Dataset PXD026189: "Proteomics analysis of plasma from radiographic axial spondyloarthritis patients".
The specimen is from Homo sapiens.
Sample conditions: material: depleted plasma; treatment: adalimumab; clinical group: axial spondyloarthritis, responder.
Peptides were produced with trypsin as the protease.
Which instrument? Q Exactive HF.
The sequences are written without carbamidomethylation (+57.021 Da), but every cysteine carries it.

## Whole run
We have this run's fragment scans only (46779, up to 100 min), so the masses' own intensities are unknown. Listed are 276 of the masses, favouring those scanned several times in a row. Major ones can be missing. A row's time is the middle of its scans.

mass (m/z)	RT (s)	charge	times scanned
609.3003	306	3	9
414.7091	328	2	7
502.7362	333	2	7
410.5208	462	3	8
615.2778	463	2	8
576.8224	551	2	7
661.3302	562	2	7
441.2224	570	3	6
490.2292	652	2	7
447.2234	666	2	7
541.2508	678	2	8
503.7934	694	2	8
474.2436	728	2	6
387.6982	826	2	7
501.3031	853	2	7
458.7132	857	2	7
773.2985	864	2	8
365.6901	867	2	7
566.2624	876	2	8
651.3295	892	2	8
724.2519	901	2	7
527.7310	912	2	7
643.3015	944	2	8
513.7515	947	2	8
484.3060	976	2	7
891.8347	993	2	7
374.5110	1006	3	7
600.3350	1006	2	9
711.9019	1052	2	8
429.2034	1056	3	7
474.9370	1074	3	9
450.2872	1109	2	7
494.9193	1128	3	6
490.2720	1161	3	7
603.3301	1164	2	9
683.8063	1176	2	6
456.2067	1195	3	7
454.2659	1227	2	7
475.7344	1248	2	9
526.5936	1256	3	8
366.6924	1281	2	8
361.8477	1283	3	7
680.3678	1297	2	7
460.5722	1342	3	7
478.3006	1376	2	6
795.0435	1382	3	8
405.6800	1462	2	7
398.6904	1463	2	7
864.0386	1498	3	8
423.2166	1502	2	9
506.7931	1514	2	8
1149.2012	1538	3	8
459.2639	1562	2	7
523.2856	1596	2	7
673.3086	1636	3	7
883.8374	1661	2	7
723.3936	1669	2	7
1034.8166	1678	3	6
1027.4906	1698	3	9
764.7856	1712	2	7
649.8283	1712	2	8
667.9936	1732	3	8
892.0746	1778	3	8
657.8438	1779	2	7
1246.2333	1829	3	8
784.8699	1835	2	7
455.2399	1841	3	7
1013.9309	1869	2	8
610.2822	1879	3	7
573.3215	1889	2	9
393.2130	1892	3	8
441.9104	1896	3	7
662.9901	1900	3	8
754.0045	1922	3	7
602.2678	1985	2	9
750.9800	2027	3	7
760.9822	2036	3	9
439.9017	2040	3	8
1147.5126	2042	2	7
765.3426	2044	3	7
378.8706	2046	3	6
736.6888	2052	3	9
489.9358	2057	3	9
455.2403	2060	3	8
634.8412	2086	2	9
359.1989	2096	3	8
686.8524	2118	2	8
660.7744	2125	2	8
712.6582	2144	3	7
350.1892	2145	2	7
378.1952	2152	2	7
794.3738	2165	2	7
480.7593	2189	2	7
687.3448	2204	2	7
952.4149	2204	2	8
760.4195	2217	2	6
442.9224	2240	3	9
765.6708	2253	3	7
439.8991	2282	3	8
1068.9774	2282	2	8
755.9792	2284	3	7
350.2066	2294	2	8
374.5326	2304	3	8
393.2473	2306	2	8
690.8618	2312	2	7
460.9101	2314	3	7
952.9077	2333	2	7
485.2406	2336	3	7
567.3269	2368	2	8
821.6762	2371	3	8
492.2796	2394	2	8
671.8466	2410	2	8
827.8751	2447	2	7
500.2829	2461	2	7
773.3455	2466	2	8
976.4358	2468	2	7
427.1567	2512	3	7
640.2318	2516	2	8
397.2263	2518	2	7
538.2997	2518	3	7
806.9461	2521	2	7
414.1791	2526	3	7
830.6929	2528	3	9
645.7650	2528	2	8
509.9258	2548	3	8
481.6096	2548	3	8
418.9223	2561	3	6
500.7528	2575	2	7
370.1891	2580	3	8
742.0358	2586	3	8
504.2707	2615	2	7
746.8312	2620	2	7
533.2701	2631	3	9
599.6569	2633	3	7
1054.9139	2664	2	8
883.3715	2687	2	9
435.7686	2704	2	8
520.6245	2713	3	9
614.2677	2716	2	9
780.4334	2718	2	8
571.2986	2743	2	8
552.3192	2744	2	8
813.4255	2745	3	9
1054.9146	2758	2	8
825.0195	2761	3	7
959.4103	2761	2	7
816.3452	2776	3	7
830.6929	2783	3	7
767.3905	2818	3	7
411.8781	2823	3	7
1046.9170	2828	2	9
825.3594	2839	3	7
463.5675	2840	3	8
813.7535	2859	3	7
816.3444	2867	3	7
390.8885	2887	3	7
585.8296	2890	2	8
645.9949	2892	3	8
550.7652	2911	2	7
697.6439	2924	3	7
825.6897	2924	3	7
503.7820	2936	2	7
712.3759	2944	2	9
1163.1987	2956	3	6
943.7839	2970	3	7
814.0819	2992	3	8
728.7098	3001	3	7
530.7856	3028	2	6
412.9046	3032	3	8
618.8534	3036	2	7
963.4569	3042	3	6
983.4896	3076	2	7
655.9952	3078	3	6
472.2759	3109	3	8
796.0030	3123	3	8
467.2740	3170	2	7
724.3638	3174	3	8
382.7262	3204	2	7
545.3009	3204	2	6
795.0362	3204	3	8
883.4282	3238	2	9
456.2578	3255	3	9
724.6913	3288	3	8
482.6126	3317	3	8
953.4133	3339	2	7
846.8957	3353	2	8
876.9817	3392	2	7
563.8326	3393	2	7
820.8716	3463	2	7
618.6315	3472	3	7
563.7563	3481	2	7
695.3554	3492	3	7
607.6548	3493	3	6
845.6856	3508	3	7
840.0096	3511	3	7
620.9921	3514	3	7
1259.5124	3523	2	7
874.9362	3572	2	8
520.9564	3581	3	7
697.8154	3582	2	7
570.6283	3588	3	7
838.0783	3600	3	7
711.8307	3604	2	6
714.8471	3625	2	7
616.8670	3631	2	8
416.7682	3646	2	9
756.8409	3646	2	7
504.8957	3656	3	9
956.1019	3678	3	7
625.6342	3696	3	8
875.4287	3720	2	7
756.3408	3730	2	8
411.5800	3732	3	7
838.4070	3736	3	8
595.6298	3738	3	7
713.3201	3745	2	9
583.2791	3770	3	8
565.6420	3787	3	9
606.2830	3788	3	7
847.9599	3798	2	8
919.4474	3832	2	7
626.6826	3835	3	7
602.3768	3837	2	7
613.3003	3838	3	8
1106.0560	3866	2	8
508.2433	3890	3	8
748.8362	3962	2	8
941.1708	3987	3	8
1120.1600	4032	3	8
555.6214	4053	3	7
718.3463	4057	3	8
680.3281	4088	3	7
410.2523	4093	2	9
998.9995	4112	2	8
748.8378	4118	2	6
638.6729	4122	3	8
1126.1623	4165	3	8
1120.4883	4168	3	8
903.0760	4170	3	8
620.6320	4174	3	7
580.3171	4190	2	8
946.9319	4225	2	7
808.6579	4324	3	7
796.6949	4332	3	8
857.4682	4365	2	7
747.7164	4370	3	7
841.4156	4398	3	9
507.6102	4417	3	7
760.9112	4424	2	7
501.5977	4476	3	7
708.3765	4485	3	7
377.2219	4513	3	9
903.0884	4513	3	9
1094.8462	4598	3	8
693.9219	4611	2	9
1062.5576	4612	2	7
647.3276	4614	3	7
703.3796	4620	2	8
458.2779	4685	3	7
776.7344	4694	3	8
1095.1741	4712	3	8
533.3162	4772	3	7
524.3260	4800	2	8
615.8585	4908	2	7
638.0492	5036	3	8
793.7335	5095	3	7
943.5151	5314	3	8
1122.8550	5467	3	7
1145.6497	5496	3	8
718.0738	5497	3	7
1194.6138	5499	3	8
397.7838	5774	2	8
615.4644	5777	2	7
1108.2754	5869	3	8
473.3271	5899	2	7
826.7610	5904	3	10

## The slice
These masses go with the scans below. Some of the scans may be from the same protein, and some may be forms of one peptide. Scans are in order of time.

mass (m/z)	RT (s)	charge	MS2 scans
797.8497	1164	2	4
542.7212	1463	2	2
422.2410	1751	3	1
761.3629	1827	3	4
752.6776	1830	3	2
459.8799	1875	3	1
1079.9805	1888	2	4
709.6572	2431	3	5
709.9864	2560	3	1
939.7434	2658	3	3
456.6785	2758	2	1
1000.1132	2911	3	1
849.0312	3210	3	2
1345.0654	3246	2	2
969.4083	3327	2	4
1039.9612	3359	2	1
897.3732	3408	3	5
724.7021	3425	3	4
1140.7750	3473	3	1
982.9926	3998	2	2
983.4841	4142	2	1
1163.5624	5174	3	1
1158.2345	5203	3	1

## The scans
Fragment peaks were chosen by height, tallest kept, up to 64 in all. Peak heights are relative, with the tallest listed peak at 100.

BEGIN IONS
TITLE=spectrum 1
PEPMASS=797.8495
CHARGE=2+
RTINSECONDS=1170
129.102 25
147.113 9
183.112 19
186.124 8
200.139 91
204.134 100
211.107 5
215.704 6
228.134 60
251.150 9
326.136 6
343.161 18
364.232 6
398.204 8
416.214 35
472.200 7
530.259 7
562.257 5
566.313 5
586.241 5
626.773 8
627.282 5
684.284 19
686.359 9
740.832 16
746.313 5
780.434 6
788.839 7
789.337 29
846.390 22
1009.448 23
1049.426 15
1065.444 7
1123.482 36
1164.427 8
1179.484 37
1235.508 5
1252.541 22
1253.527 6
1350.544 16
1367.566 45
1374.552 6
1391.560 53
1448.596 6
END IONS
Call: NLDENYCRNPDGK (prob. 0.99)
From: Plasminogen (PLG, P00747)
Fragment assignments: y2+ at 204.134, a2+ at 200.139, b2+ at 228.134, b11+ at 1391.560, y11+ at 1367.566, b9+ at 1179.484, y9+ at 1123.482, y4+ at 416.214, precursor-NH3++ at 789.337, y1-H2O+ at 129.102, y8+ at 1009.448, y7+ at 846.390, y10+ at 1252.541, y11++ at 684.284, b3+ at 343.161, y12++ at 740.832, y11-NH3+ at 1350.544, y1+ at 147.113, y6+ at 686.359, y10++ at 626.773, y2-H2O+ at 186.124, y4-H2O+ at 398.204, y5+ at 530.259, precursor-H2O++ at 788.839, b4+ at 472.200, b8+ at 1065.444, b11-NH3+ at 1374.552, b12+ at 1448.596, b3-NH3+ at 326.136, y10-NH3+ at 1235.508, b2-NH3+ at 211.107, y9++ at 562.257, b5+ at 586.241

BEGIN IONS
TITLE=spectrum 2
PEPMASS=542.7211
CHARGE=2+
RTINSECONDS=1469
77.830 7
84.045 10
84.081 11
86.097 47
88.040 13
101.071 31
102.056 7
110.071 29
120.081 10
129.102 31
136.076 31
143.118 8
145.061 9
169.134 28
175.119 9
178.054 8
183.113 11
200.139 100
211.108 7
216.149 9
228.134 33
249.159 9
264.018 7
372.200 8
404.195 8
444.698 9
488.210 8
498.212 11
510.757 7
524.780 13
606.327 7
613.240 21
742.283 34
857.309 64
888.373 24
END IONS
Relative to scan 1, the neutral mass is about 510.26 Da lighter. The peaks in common include scan 1's b2+. Shifted by that mass: scan 1's y10+ to 742.283 (y5+ here), y11+ to 857.309 (y6+ here).
Call: NLDEN[+0.9840]YCR (prob. 0.99)
From: Plasminogen (PLG, P00747)
Fragment assignments: a2+ at 200.139, y6+ at 857.309, immonium L/I at 86.097, y5+ at 742.283, b2+ at 228.134, immonium Y at 136.076, y4+ at 613.240, immonium D at 88.040, y3+ at 498.212, immonium E-H2O at 84.045, y1+ at 175.119, b2-NH3+ at 211.108, immonium E at 102.056

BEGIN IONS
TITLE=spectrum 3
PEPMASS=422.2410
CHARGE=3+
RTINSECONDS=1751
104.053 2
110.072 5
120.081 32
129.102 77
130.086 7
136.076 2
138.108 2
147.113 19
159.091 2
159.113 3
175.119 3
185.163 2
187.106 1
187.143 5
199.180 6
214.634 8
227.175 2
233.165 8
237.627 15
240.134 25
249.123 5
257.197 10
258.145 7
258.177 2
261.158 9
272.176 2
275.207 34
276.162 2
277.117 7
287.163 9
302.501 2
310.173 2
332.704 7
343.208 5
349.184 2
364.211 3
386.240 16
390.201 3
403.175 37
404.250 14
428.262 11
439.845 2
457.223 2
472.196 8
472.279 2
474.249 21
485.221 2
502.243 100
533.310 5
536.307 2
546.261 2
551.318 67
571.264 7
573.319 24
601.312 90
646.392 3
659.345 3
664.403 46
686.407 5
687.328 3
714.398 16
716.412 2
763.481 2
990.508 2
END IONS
Call: MRDVVLFEKK (prob. 0.99)
From: Plasminogen (PLG, P00747)
Fragment assignments: b4+ at 502.243, b5+ at 601.312, y1-H2O+ at 129.102, y4+ at 551.318, y5+ at 664.403, b3+ at 403.175, y2+ at 275.207, immonium F at 120.081, int. EK-H2O at 240.134, a5+ at 573.319, a4+ at 474.249, y1+ at 147.113, b6+ at 714.398, y3-H2O+ at 386.240, y3+ at 404.250, y2-H2O+ at 257.197, int. LF at 261.158, int. LF-CO at 233.165, y1-NH3+ at 130.086, y5++ at 332.704, int. EK at 258.145, int. FE at 277.117, int. FE-CO at 249.123, y4-H2O+ at 533.310, y5-H2O+ at 646.392, int. LFE at 390.201, y4++ at 276.162, immonium M at 104.053, b4-NH3+ at 485.221, b8+ at 990.508, y2++ at 138.108

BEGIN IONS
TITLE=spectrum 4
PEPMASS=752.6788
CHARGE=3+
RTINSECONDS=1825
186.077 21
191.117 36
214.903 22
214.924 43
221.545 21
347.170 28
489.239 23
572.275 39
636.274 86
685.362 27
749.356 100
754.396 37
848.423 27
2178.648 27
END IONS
Call: AFQYHSKEQ[+0.9840]QCVIM[+15.9949]AENR (prob. 0.40); else AFQYHSKEQQ[+0.9840]CVIM[+15.9949]AENR (prob. 0.25); else AFQYHSKEQQCVIM[+15.9949]AENR at M+1 (prob. 0.20)
From: Plasminogen (PLG, P00747) (or a close relative)
Fragment assignments (top candidate): y6+ at 749.356, y5+ at 636.274, y5-CH4SO+ at 572.275, a2+ at 191.117, b3+ at 347.170, y6-CH4SO+ at 685.362, y7+ at 848.423, y4+ at 489.239

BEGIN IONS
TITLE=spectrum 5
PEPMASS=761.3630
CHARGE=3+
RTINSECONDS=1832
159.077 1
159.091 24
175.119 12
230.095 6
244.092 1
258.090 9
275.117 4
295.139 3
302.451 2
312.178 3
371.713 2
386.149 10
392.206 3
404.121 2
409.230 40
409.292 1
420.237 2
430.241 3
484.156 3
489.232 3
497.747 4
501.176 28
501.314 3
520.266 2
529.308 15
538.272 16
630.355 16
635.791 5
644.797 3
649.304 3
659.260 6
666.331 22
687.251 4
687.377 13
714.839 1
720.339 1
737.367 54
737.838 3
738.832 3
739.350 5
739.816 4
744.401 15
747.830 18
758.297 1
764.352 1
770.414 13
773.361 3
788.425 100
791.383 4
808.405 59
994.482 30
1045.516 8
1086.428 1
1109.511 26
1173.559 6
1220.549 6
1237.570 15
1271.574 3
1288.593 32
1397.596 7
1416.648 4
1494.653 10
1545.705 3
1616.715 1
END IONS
Call: RATTVTGTPCQDWAAQEPHR (prob. 0.99)
From: Plasminogen (PLG, P00747)
Fragment assignments: b8+ at 788.425, y7+ at 808.405, y6+ at 737.367, y3+ at 409.230, b12+ at 1288.593, y8+ at 994.482, int. PCQD at 501.176, y9+ at 1109.511, immonium W at 159.091, y5+ at 666.331, y12++ at 747.830, y4+ at 538.272, b6+ at 630.355, b5+ at 529.308, y10+ at 1237.570, b7+ at 687.377, b8-H2O+ at 770.414, y1+ at 175.119, y12+ at 1494.653, int. PCQ at 386.149, int. PC at 258.090, b10+ at 1045.516, y11+ at 1397.596, int. PC-CO at 230.095, b11+ at 1173.559, y10-NH3+ at 1220.549, b12-H2O++ at 635.791, y7-NH3+ at 791.383, y8++ at 497.747, int. PCQDW at 687.251, y5-NH3+ at 649.304, a5+ at 501.314, b13++ at 737.838, b4+ at 430.241, b12-NH3+ at 1271.574, y3-NH3+ at 392.206, b12++ at 644.797, y2+ at 312.178, b14++ at 773.361, y8-NH3++ at 489.232, b14+ at 1545.705, y4-H2O+ at 520.266, int. CQD at 404.121, y6-NH3+ at 720.339, int. TG at 159.077, int. QD at 244.092, b14-H2O++ at 764.352, int. PCQDWA at 758.297

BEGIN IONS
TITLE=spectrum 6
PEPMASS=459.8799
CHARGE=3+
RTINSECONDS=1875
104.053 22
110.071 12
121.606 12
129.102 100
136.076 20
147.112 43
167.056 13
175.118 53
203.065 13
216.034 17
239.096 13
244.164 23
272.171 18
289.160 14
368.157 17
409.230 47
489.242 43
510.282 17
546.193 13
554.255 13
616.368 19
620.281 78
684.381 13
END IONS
Call: EQQCVIMAENR (prob. 0.99)
From: Plasminogen (PLG, P00747) (or a close relative)
Fragment assignments: y5+ at 620.281, y1+ at 175.118, y4+ at 489.242, immonium M at 104.053, b3-H2O+ at 368.157, y2+ at 289.160, b4+ at 546.193

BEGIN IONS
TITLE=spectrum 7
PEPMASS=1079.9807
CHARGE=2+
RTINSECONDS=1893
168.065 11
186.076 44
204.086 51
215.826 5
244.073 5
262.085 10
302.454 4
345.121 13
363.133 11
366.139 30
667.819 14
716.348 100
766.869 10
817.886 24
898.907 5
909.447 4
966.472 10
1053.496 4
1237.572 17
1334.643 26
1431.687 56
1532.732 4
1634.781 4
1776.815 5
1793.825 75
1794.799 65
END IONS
Call: CTTPPPSSGPTYQCLK with O-linked sugar of composition HexNAc1Hex1 (+365.132 Da); the site is not settled (prob. 0.90)
From: Plasminogen (PLG, P00747)
Fragment assignments: y13++ at 716.348, Y0+ at 1793.825, y13+ at 1431.687, HexNAc oxonium at 204.086, HexNAc-H2O oxonium at 186.076, HexHexNAc oxonium at 366.139, y12+ at 1334.643, y11+ at 1237.572, y12++ at 667.819, b3-H2O+ at 345.121, HexNAc-2H2O oxonium at 168.065, b3+ at 363.133, b2+ at 262.085, y8+ at 966.472, y14++ at 766.869, b2-H2O+ at 244.073, y7+ at 909.447, y9+ at 1053.496, y14+ at 1532.732

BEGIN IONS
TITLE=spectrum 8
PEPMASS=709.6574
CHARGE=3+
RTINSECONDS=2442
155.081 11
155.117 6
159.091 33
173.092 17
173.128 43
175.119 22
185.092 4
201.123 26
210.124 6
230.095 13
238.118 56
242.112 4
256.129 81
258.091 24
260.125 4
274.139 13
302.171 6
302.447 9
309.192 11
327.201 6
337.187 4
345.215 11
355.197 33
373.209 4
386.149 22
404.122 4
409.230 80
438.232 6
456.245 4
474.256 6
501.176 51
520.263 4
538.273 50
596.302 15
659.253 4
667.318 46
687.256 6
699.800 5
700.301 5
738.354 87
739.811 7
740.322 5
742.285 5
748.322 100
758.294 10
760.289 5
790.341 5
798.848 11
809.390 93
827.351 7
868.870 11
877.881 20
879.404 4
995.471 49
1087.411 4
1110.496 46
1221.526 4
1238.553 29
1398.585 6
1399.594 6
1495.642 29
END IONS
Compared with scan 5, this peptide measures about 155.12 Da lighter. Shared peaks include that scan's y1+, y3+ and y4+.
Call: ATTVTGTPCQDWAAQ[+0.9840]EPHR (prob. 0.99)
From: Plasminogen (PLG, P00747)
Fragment assignments: y12++ at 748.322, y7+ at 809.390, y6+ at 738.354, b3-H2O+ at 256.129, y3+ at 409.230, int. PCQD at 501.176, y4+ at 538.273, y8+ at 995.471, y9+ at 1110.496, y5+ at 667.318, int. TV-CO at 173.128, immonium W at 159.091, b4-H2O+ at 355.197, y10+ at 1238.553, y12+ at 1495.642, int. TV at 201.123, int. PC at 258.091, y1+ at 175.119, int. PCQ at 386.149, y15++ at 877.881, b2+ at 173.092, b3+ at 274.139, int. PC-CO at 230.095, a4+ at 345.215, b2-H2O+ at 155.081, y13++ at 798.848, y15-H2O++ at 868.870, int. PCQDWA at 758.294, y14++ at 827.351, y12-NH3++ at 739.811, int. TTV at 302.171, b5+ at 474.256, y11+ 13C at 1399.594, y11+ at 1398.585, int. PCQDW at 687.256, y11++ 13C at 700.301, y13-NH3++ at 790.341, y11++ at 699.800, b4+ at 373.209, int. CQD at 404.122, y10-NH3+ at 1221.526, y4-H2O+ at 520.263, int. TGT at 260.125, b5-H2O+ at 456.245, int. TGT-H2O at 242.112

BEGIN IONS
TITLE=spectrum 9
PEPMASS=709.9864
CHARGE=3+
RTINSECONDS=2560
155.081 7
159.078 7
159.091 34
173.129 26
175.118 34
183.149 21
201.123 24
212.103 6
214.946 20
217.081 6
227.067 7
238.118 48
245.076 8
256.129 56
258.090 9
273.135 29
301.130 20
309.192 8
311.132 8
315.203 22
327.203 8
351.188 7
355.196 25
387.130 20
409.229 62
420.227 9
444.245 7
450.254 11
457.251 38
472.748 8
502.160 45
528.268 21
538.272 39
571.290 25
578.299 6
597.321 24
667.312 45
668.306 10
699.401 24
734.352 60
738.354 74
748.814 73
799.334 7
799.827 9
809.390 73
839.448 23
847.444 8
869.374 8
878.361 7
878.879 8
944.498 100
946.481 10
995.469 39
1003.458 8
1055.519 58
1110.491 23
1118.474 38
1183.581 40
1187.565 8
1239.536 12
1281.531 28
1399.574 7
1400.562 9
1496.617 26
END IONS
Compared with scan 8, the neutral mass is about 0.99 Da heavier. The peaks in common include that scan's y1+, y3+, y4+, y5+, y6+, y7+, y8+ and y9+. Moved by the same mass, divided by the ion's charge: that scan's y10+ to 1239.536, y11+ to 1399.574, y12+ to 1496.617, y12++ to 748.814, y13++ to 799.334.
Call: ATTVTGTPCQ[+0.9840]DWAAQ[+0.9840]EPHR (prob. 0.99)
From: Plasminogen (PLG, P00747)
Fragment assignments: y6+ at 738.354, y12++ at 748.814, y7+ at 809.390, y3+ at 409.229, b3-H2O+ at 256.129, int. PCQ[+0.9840]D at 502.160, y5+ at 667.312, y8+ at 995.469, y4+ at 538.272, immonium W at 159.091, y1+ at 175.118, y12+ at 1496.617, int. TV-CO at 173.129, b4-H2O+ at 355.196, int. TV at 201.123, y9+ at 1110.491, int. PCQ[+0.9840] at 387.130, y10+ at 1239.536, int. PC at 258.090, int. Q[+0.9840]D at 245.076, y15-H2O++ at 869.374, y15++ at 878.361, int. TG at 159.078, y11+ at 1399.574, y13++ at 799.334, b2-H2O+ at 155.081, int. Q[+0.9840]D-CO at 217.081

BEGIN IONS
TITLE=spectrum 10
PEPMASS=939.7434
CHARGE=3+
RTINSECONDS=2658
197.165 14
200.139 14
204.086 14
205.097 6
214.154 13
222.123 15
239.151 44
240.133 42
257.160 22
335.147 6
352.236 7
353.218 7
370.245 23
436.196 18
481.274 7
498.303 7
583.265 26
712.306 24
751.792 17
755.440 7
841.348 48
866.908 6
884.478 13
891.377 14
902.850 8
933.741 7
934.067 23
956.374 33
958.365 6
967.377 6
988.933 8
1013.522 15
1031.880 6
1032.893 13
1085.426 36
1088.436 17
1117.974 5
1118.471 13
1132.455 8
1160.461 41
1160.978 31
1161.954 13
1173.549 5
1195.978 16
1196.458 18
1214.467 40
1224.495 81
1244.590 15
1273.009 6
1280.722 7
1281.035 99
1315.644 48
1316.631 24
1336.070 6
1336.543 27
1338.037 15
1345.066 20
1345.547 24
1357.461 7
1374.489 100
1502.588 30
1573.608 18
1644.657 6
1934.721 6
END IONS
Call: KQLGAGSIEECAAKCEEDEEFTCR (prob. 0.99)
From: Plasminogen (PLG, P00747)
Fragment assignments: y10+ at 1374.489, y22++ at 1281.035, y21++ at 1224.495, b13+ at 1315.644, y6+ at 841.348, b2-H2O+ at 239.151, b2-NH3+ at 240.133, y19++ at 1160.461, y9+ at 1214.467, y8+ at 1085.426, y7+ at 956.374, y11+ at 1502.588, y23-NH3++ at 1336.543, y4+ at 583.265, y5+ at 712.306, precursor-NH3+++ at 934.067, b3+ at 370.245, b2+ at 257.160, y23++ at 1345.066, y9-H2O+ at 1196.458, y12+ at 1573.608, y3+ at 436.196, y11++ at 751.792, y17++ at 1088.436, y20++ at 1195.978, b12+ at 1244.590, b10+ at 1013.522, int. AK at 200.139, b20++ 13C at 1118.471, b9+ at 884.478, b18++ at 988.933, y14++ at 902.850, b5+ at 498.303, y10-NH3+ at 1357.461, b5-NH3+ at 481.274, precursor-H2O+++ at 933.741, b3-NH3+ at 353.218, b8+ at 755.440, b3-H2O+ at 352.236, y2+ at 335.147, y13+ at 1644.657, y15-H2O++ at 958.365, y23-H2O++ at 1336.070, y15++ at 967.377, y16++ at 1031.880, b16++ at 866.908, b11+ at 1173.549, b20++ at 1117.974

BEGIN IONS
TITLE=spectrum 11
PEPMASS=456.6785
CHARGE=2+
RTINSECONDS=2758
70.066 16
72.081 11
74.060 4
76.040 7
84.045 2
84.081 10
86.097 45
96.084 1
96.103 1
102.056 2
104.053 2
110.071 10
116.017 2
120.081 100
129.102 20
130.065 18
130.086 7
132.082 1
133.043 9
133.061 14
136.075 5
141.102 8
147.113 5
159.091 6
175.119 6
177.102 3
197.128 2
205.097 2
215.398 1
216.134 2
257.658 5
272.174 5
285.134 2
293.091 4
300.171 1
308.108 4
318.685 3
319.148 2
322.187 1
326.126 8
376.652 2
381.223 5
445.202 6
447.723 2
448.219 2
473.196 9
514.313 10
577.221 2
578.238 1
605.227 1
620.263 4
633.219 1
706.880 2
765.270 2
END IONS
Call: FGMHFCGG (prob. 0.90)
From: Plasminogen (PLG, P00747)
Fragment assignments: immonium F at 120.081, y2+ at 133.061, immonium H at 110.071, immonium C(cam) at 133.043, b4+ at 473.196, int. GMH at 326.126, y1+ at 76.040, a4+ at 445.202, y3+ at 293.091, b5+ at 620.263, a2+ at 177.102, b2+ at 205.097, immonium M at 104.053, y7+ at 765.270, y5+ at 577.221

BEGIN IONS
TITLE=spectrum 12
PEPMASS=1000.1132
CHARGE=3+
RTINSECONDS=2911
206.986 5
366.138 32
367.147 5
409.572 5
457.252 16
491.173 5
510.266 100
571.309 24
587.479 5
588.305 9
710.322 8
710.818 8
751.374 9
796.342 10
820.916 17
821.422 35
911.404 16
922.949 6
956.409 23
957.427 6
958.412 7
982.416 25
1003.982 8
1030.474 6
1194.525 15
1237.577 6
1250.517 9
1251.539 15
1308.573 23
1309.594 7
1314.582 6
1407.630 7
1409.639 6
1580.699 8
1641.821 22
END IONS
Call: AGLEKN[+0.9840]YCRNPDGDVGGPWCYTTNPR (prob. 0.45); else AGLEKNYCRN[+0.9840]PDGDVGGPWCYTTNPR (prob. 0.40)
From: Plasminogen (PLG, P00747)
Fragment assignments (top candidate): y11+ at 1308.573, y7+ at 911.404, y9+ at 1194.525, y10+ at 1251.539, b14++ at 796.342, y21++ at 1250.517, y6+ at 751.374, y5+ at 588.305, b12++ 13C at 710.818, b12++ at 710.322, y12+ at 1407.630, y24+++ at 957.427, y22++ at 1314.582

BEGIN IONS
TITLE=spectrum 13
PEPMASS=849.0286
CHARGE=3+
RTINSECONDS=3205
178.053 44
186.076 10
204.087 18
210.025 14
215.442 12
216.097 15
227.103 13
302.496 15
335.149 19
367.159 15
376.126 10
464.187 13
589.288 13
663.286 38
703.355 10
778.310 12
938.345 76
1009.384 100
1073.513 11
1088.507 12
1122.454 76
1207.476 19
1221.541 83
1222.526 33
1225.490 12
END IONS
Call: SQCTYSNPEGTVVLACDQAQ[+0.9840]CR (prob. 0.90); else SQCTYSNPEGTVVLACDQ[+0.9840]AQCR (prob. 0.05)
From: Carboxypeptidase N subunit 2 (CPN2, P22792)
Fragment assignments (top candidate): y8+ at 1009.384, y10+ at 1221.541, y7+ at 938.345, y9+ at 1122.454, y5+ at 663.286, y2+ at 335.149, b11-H2O+ at 1207.476, b2+ at 216.097, int. PE at 227.103, y3+ at 464.187, y6+ at 778.310, b11+ at 1225.490, b3+ at 376.126

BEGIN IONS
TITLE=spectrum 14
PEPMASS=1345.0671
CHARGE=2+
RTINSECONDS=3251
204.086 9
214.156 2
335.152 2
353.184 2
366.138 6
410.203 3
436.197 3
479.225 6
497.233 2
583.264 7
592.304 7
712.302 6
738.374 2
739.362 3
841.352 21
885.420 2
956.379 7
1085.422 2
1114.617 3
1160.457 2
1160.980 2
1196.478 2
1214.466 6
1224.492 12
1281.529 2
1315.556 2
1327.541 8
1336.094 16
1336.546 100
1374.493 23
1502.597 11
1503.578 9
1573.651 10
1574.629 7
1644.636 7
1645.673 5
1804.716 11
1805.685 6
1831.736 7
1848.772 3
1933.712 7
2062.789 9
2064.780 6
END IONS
Compared with scan 10, this peptide measures about 128.09 Da lighter. Recurring here: scan 10's y7+, y8+, y9+, y10+, y11+, y13+, y19++ and y21++. Shifted by that mass: scan 10's b10+ to 885.420 (b9+ here).
Call: QLGAGSIEECAAKCEEDEEFTCR (prob. 0.99)
From: Plasminogen (PLG, P00747)
Fragment assignments: precursor-NH3++ at 1336.546, y10+ at 1374.493, y6+ at 841.352, y21++ at 1224.492, y14+ at 1804.716, y11+ at 1502.597, y12+ at 1573.651, y16+ at 2062.789, y7+ at 956.379, y13+ at 1644.636, y4+ at 583.264, y15+ at 1933.712, b17-NH3+ at 1831.736, y5+ at 712.302, y9+ at 1214.466, b8-NH3+ at 739.362, b17+ at 1848.772, y3+ at 436.197, b5-NH3+ at 410.203, y19++ at 1160.457, b4-NH3+ at 353.184, b9+ at 885.420, y2+ at 335.152, b6-NH3+ at 497.233, b8-H2O+ at 738.374, y8+ at 1085.422, a2+ at 214.156

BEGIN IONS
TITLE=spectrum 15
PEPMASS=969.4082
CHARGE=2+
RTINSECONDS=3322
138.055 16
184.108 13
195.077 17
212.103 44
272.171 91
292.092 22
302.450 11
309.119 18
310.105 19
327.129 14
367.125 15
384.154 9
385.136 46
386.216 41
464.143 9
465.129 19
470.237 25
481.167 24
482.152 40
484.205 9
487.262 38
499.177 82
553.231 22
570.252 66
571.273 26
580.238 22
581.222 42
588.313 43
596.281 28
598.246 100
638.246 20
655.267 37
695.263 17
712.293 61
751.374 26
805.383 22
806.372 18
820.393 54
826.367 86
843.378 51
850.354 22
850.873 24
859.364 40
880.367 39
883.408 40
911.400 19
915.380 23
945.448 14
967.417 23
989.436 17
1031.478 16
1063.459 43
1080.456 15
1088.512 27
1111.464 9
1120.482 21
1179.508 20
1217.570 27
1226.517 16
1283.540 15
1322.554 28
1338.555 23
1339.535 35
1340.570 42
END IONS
Call: NPDGDVGGPW[+31.9898]CYTTNPR (prob. 0.85)
From: Plasminogen (PLG, P00747)
Fragment assignments: b6+ at 598.246, y2+ at 272.171, b5+ at 499.177, a6+ at 570.252, b8+ at 712.293, int. PDGD at 385.136, b2+ at 212.103, y5+ at 588.313, b6-NH3+ at 581.222, y11+ at 1340.570, y3+ at 386.216, b5-NH3+ at 482.152, y4+ at 487.262, b7+ at 655.267, y11-H2O+ at 1322.554, y6+ at 751.374, y4-NH3+ at 470.237, b5-H2O+ at 481.167, b6-H2O+ at 580.238, b7-NH3+ at 638.246, b3-NH3+ at 310.105, y7+ at 911.400, b3-H2O+ at 309.119, b8-NH3+ at 695.263, b2-NH3+ at 195.077, y9+ at 1226.517, y10+ at 1283.540, b4-NH3+ at 367.125, b3+ at 327.129, a2+ at 184.108, y8-H2O+ at 1111.464, b4+ at 384.154, int. PDGDV at 484.205

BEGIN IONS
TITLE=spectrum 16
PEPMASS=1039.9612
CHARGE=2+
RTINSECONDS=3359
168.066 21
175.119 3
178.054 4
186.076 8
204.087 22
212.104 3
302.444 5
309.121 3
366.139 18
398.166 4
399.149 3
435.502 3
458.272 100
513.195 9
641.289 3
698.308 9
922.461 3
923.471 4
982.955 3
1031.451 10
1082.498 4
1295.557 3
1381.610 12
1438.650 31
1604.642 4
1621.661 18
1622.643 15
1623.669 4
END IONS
Call: NPDADKGPW[+15.9949]CFTTDPSVR (prob. 0.70); else NPDADKGP[+15.9949]WCFTTDPSVR (prob. 0.05)
From: Plasminogen (PLG, P00747), if the peptide is right
Fragment assignments (top candidate): y4+ at 458.272, y12+ at 1438.650, b14+ at 1621.661, y11+ at 1381.610, precursor-NH3++ at 1031.451, b7+ at 698.308, b5+ at 513.195, y9+ at 1082.498, b4+ at 398.166, b14-NH3+ at 1604.642, y1+ at 175.119, y17++ at 982.955, y8+ at 922.461, int. PDAD at 399.149, b6+ at 641.289, b2+ at 212.104, b3-H2O+ at 309.121

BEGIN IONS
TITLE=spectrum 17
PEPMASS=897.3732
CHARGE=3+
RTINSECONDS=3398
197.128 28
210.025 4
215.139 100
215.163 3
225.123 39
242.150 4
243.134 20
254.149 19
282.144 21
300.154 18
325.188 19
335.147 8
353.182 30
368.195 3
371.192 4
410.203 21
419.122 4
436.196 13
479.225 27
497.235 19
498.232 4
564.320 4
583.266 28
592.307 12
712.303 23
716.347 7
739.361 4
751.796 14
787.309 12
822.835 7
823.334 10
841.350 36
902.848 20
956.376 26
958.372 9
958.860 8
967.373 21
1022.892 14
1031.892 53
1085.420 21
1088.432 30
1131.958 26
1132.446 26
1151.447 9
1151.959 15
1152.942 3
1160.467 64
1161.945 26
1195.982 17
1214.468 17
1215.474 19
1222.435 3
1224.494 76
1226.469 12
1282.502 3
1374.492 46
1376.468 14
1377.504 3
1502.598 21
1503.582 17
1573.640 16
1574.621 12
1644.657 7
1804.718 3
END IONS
Against scan 14, the neutral mass is about 0.98 Da heavier. Recurring here: scan 14's y9+, y10+, y11+, y12+, y13+, y14+, y19++ and y21++.
Call: Q[+0.9840]LGAGSIEECAAKCEEDEEFTCR (prob. 0.99)
From: Plasminogen (PLG, P00747)
Fragment assignments: a2+ at 215.139, y21++ at 1224.494, y19++ at 1160.467, y16++ at 1031.892, y10+ at 1374.492, b2-H2O+ at 225.123, y6+ at 841.350, y17++ at 1088.432, b4-H2O+ at 353.182, y4+ at 583.266, y18++ at 1131.958, y7+ at 956.376, y5+ at 712.303, y8+ at 1085.420, b5-H2O+ at 410.203, y15++ at 967.373, y11+ at 1502.598, b3-H2O+ at 282.144, b2+ at 243.134, y14++ at 902.848, b6-H2O+ at 497.235, y21-H2O++ at 1215.474, b3+ at 300.154, y9+ at 1214.468, y20++ at 1195.982, y12+ at 1573.640, y19-NH3++ at 1151.959, y16-H2O++ at 1022.892, y11++ at 751.796, y3+ at 436.196, y12++ at 787.309, y6-H2O+ at 823.334, y15-H2O++ at 958.372, y19-H2O++ at 1151.447, y2+ at 335.147, y15-NH3++ at 958.860, y13++ at 822.835, y13+ at 1644.657, int. LGA at 242.150, int. EEC at 419.122, b4+ at 371.192, b8-H2O+ at 739.361, y14+ at 1804.718

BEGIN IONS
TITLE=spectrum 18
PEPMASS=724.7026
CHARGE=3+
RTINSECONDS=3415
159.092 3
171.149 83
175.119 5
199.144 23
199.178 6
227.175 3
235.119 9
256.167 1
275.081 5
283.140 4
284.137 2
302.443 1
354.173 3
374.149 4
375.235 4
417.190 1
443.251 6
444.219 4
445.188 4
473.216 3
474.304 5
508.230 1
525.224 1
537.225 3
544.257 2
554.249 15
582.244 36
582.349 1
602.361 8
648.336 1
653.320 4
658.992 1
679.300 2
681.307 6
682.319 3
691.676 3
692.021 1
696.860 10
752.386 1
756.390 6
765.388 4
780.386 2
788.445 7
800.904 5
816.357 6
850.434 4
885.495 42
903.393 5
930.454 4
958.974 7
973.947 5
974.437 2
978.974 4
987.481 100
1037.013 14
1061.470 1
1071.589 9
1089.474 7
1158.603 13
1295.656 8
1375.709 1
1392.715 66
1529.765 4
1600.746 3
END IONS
Call: VVGGCVAHPHSWPWQVSLR (prob. 0.99)
From: Plasminogen (PLG, P00747)
Fragment assignments: y17++ at 987.481, a2+ at 171.149, y11+ at 1392.715, y7+ at 885.495, b2+ at 199.144, y18++ at 1037.013, y9+ at 1158.603, y11++ at 696.860, y8+ at 1071.589, int. HP at 235.119, y10+ at 1295.656, y5+ at 602.361, y16++ at 958.974, y6+ at 788.445, y7++ at 443.251, y12-H2O++ at 756.390, y13++ at 800.904, int. GGC at 275.081, y1+ at 175.119, y4+ at 474.304, y3+ at 375.235, y15++ at 930.454, int. VGGC at 374.149, y17-NH3++ at 978.974, y12+ at 1529.765, y14++ at 850.434, y12++ at 765.388, immonium W at 159.092, b5+ at 473.216, y18+++ at 691.676, b8+ at 780.386, int. WP at 284.137, a8+ at 752.386, y11-NH3+ at 1375.709, y10++ at 648.336, int. PHSW at 508.230, b3+ at 256.167

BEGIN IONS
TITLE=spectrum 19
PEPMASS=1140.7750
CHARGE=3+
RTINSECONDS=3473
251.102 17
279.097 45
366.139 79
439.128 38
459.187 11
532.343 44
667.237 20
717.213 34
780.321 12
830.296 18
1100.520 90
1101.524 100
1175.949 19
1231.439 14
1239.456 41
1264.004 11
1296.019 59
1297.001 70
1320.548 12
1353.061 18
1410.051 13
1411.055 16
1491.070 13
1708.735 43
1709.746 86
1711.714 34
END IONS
Call: YDYCDILECEEECM[+15.9949]HCSGENYDGKISK (prob. 0.40)
From: Plasminogen (PLG, P00747), if the peptide is right
Fragment assignments: y21++ at 1296.019, b2+ at 279.097, y5+ at 532.343, y20++ at 1239.456, int. DYC at 439.128, b5+ at 717.213, b6+ at 830.296, a2+ at 251.102, y23++ at 1410.051, y21-CH4SO++ at 1264.004

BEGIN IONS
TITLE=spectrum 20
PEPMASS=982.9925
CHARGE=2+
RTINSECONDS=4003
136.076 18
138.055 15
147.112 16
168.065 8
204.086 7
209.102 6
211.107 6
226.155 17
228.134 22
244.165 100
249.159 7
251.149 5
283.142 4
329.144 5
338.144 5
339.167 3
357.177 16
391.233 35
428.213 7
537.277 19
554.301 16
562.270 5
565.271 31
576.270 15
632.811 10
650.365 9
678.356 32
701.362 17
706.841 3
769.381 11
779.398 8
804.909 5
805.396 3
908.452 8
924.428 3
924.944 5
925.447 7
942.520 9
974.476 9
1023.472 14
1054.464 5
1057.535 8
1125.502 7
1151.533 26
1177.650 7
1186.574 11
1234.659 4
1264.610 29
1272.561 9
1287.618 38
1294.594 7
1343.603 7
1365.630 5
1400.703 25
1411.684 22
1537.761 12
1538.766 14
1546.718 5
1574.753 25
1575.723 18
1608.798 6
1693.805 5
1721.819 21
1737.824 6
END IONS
Call: VQEAHLTEDQIFYFPK (prob. 0.99)
From: Complement component C8 gamma chain (C8G, P07360)
Fragment assignments: y2+ at 244.165, y10+ at 1287.618, y3+ at 391.233, b6+ at 678.356, b5+ at 565.271, b11+ at 1264.610, b10+ at 1151.533, y11+ at 1400.703, b13+ at 1574.753, b12+ at 1411.684, b2+ at 228.134, b14+ at 1721.819, y4-NH3+ at 537.277, immonium Y at 136.076, y5+ at 701.362, y2-H2O+ at 226.155, b3+ at 357.177, y1+ at 147.112, y4+ at 554.301, b10++ at 576.270, y12+ 13C at 1538.766, b9+ at 1023.472, y12+ at 1537.761, y9+ at 1186.574, y12++ at 769.381, b11++ at 632.811, precursor-NH3++ at 974.476, y7+ at 942.520, a6+ at 650.365, y8+ at 1057.535, b8+ at 908.452, b7+ at 779.398, b4+ at 428.213, y15-NH3++ 13C at 925.447, int. AH at 209.102, b2-NH3+ at 211.107, y13+ at 1608.798, y14+ at 1737.824, int. EAH at 338.144, y15-NH3++ at 924.944, int. QEA at 329.144, y13++ at 804.909, int. HL at 251.149, b3-H2O+ at 339.167

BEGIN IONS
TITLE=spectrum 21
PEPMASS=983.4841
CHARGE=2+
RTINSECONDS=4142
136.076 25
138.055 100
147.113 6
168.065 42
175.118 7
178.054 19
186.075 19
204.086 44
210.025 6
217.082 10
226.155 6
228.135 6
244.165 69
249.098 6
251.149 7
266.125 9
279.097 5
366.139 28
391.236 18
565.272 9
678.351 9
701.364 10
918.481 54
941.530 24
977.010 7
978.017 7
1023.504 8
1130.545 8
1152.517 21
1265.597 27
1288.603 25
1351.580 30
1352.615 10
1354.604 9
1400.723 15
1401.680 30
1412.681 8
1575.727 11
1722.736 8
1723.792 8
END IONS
Compared with scan 20, the neutral mass is about 0.98 Da heavier. The peaks in common include that scan's b2+, b5+, b6+, y1+, y2+, y3+ and y5+. Shifted by that mass: scan 20's b10+ to 1152.517, b11+ to 1265.597, b12+ to 1412.681, b13+ to 1575.727, y10+ to 1288.603.
Call: VQEAHLTEDQ[+0.9840]IFYFPK (prob. 0.95)
From: Complement component C8 gamma chain (C8G, P07360)
Fragment assignments: y2+ at 244.165, y11+ at 1401.680, b11+ at 1265.597, y10+ at 1288.603, immonium Y at 136.076, b10+ at 1152.517, y3+ at 391.236, b13+ at 1575.727, y5+ at 701.364, b6+ at 678.351, b5+ at 565.272, b12+ at 1412.681, y1+ at 147.113, b2+ at 228.135, y2-H2O+ at 226.155

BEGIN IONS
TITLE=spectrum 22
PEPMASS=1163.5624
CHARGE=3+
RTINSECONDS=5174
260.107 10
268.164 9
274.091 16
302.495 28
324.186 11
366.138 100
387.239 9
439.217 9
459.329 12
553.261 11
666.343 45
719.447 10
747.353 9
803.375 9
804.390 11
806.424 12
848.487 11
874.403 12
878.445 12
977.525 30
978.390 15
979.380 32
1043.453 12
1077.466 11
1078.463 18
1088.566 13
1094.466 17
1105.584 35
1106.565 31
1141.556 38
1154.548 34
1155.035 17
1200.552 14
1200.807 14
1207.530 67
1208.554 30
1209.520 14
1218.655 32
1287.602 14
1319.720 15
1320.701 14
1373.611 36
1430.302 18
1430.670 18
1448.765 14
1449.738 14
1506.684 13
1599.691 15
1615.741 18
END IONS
Call: Q[+0.9840]VLDNLTMEKSDLEMQ[+0.9840]YETLQEELM[+15.9949]ALKK (prob. 0.30); else QVLDNLTMEKSDLEMQ[+0.9840]YETLQ[+0.9840]EELM[+15.9949]ALKK (prob. 0.25); else QVLDNLTMEKSDLEMQ[+0.9840]YETLQEELM[+15.9949]ALKK at M+1 (prob. 0.10); else Q[+0.9840]VLDNLTMEKSDLEMQYETLQ[+0.9840]EELM[+15.9949]ALKK (prob. 0.05)
From: Keratin, type I cytoskeletal 9 (KRT9, P35527) (or a close relative), a common contaminant, if the peptide is right
Fragment assignments (top candidate): b6-H2O+ at 666.343, y9+ at 1105.584, y10+ at 1218.655, y8+ at 977.525, y11+ at 1319.720, y12+ at 1448.765, b25-H2O++ at 1506.684, y9-NH3+ at 1088.566, y13++ at 806.424, y4+ at 459.329, b5-H2O+ at 553.261, y7+ at 848.487, b3-H2O+ at 324.186, y6+ at 719.447, b4-H2O+ at 439.217

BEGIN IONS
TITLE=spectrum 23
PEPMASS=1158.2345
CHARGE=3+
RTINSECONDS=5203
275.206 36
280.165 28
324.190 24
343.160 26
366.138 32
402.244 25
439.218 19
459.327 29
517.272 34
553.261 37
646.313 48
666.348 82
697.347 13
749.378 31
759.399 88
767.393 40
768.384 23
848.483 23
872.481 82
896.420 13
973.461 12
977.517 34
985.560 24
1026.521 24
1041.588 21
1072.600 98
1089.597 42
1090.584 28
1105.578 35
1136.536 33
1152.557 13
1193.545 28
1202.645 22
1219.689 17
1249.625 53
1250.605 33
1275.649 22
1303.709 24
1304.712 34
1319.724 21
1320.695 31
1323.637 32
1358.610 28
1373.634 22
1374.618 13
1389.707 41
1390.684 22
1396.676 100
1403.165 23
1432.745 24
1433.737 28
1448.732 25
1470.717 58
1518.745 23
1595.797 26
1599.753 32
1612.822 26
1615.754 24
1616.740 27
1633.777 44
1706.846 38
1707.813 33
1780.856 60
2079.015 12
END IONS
Call: Q[+0.9840]VLDNLTMEKSDLEMQYETLQEELMALKK at M+1 (prob. 0.55)
From: Keratin, type I cytoskeletal 9 (KRT9, P35527) (or a close relative), a common contaminant, if the peptide is right
Fragment assignments: b6-H2O+ at 666.348, b13-H2O+ at 1470.717, y9+ at 1089.597, b7-H2O+ at 767.393, y14-NH3+ at 1706.846, b5-H2O+ at 553.261, y2+ at 275.206, y11+ 13C at 1304.712, b14-H2O+ at 1599.753, y4+ at 459.327, b12-NH3+ at 1358.610, y12+ 13C at 1433.737, int. LDN at 343.160, y13+ at 1595.797, y12+ at 1432.745, y11+ at 1303.709, b3-H2O+ at 324.190, b7-NH3+ at 768.384, b4-H2O+ at 439.218, y17-H2O+ at 2079.015

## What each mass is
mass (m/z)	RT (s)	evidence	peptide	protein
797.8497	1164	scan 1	NLDENYCRNPDGK	PLG
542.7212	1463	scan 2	NLDEN[+0.9840]YCR	PLG
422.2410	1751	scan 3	MRDVVLFEKK	PLG
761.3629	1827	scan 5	RATTVTGTPCQDWAAQEPHR	PLG
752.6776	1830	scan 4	AFQYHSKEQ[+0.9840]QCVIM[+15.9949]AENR (uncertain)	PLG (or a close relative)
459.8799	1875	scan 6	EQQCVIMAENR	PLG (or a close relative)
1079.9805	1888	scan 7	CTTPPPSSGPTYQCLK plus O-linked sugar of composition HexNAc1Hex1 (+365.132 Da), site not determined	PLG
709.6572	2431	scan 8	ATTVTGTPCQDWAAQ[+0.9840]EPHR	PLG
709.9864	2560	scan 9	ATTVTGTPCQ[+0.9840]DWAAQ[+0.9840]EPHR	PLG
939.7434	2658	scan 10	KQLGAGSIEECAAKCEEDEEFTCR	PLG
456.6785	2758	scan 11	FGMHFCGG	PLG
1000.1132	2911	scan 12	AGLEKN[+0.9840]YCRNPDGDVGGPWCYTTNPR (site uncertain)	PLG
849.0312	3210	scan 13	SQCTYSNPEGTVVLACDQAQ[+0.9840]CR (site uncertain)	CPN2
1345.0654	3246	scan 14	QLGAGSIEECAAKCEEDEEFTCR	PLG
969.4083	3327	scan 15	NPDGDVGGPW[+31.9898]CYTTNPR	PLG
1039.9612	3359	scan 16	NPDADKGPW[+15.9949]CFTTDPSVR (uncertain)	PLG, if the peptide is right
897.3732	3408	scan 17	Q[+0.9840]LGAGSIEECAAKCEEDEEFTCR	PLG
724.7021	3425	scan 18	VVGGCVAHPHSWPWQVSLR	PLG
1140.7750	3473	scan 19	YDYCDILECEEECM[+15.9949]HCSGENYDGKISK (only a guess)	PLG, if the peptide is right
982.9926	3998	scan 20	VQEAHLTEDQIFYFPK	C8G
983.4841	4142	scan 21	VQEAHLTEDQ[+0.9840]IFYFPK	C8G
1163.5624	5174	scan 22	Q[+0.9840]VLDNLTMEKSDLEMQ[+0.9840]YETLQEELM[+15.9949]ALKK (only a guess)	KRT9 (or a close relative), a contaminant, if the peptide is right
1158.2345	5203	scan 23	Q[+0.9840]VLDNLTMEKSDLEMQYETLQEELMALKK at M+1 (uncertain)	KRT9 (or a close relative), a contaminant, if the peptide is right

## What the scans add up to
- Scans 1, 2, 3, 4, 5, 6, 7, 8, 9, 10, 11, 12, 14, 15, 17 and 18: 14 peptides of Plasminogen (PLG, P00747). These scans cover residues 39-80, 88-97, 262-277, 318-330, 493-512, 524-549, 581-599 and 602-609 of its 810 residues. 2 of the peptides could also come from a close relative. Scans 16 and 19 may belong here too.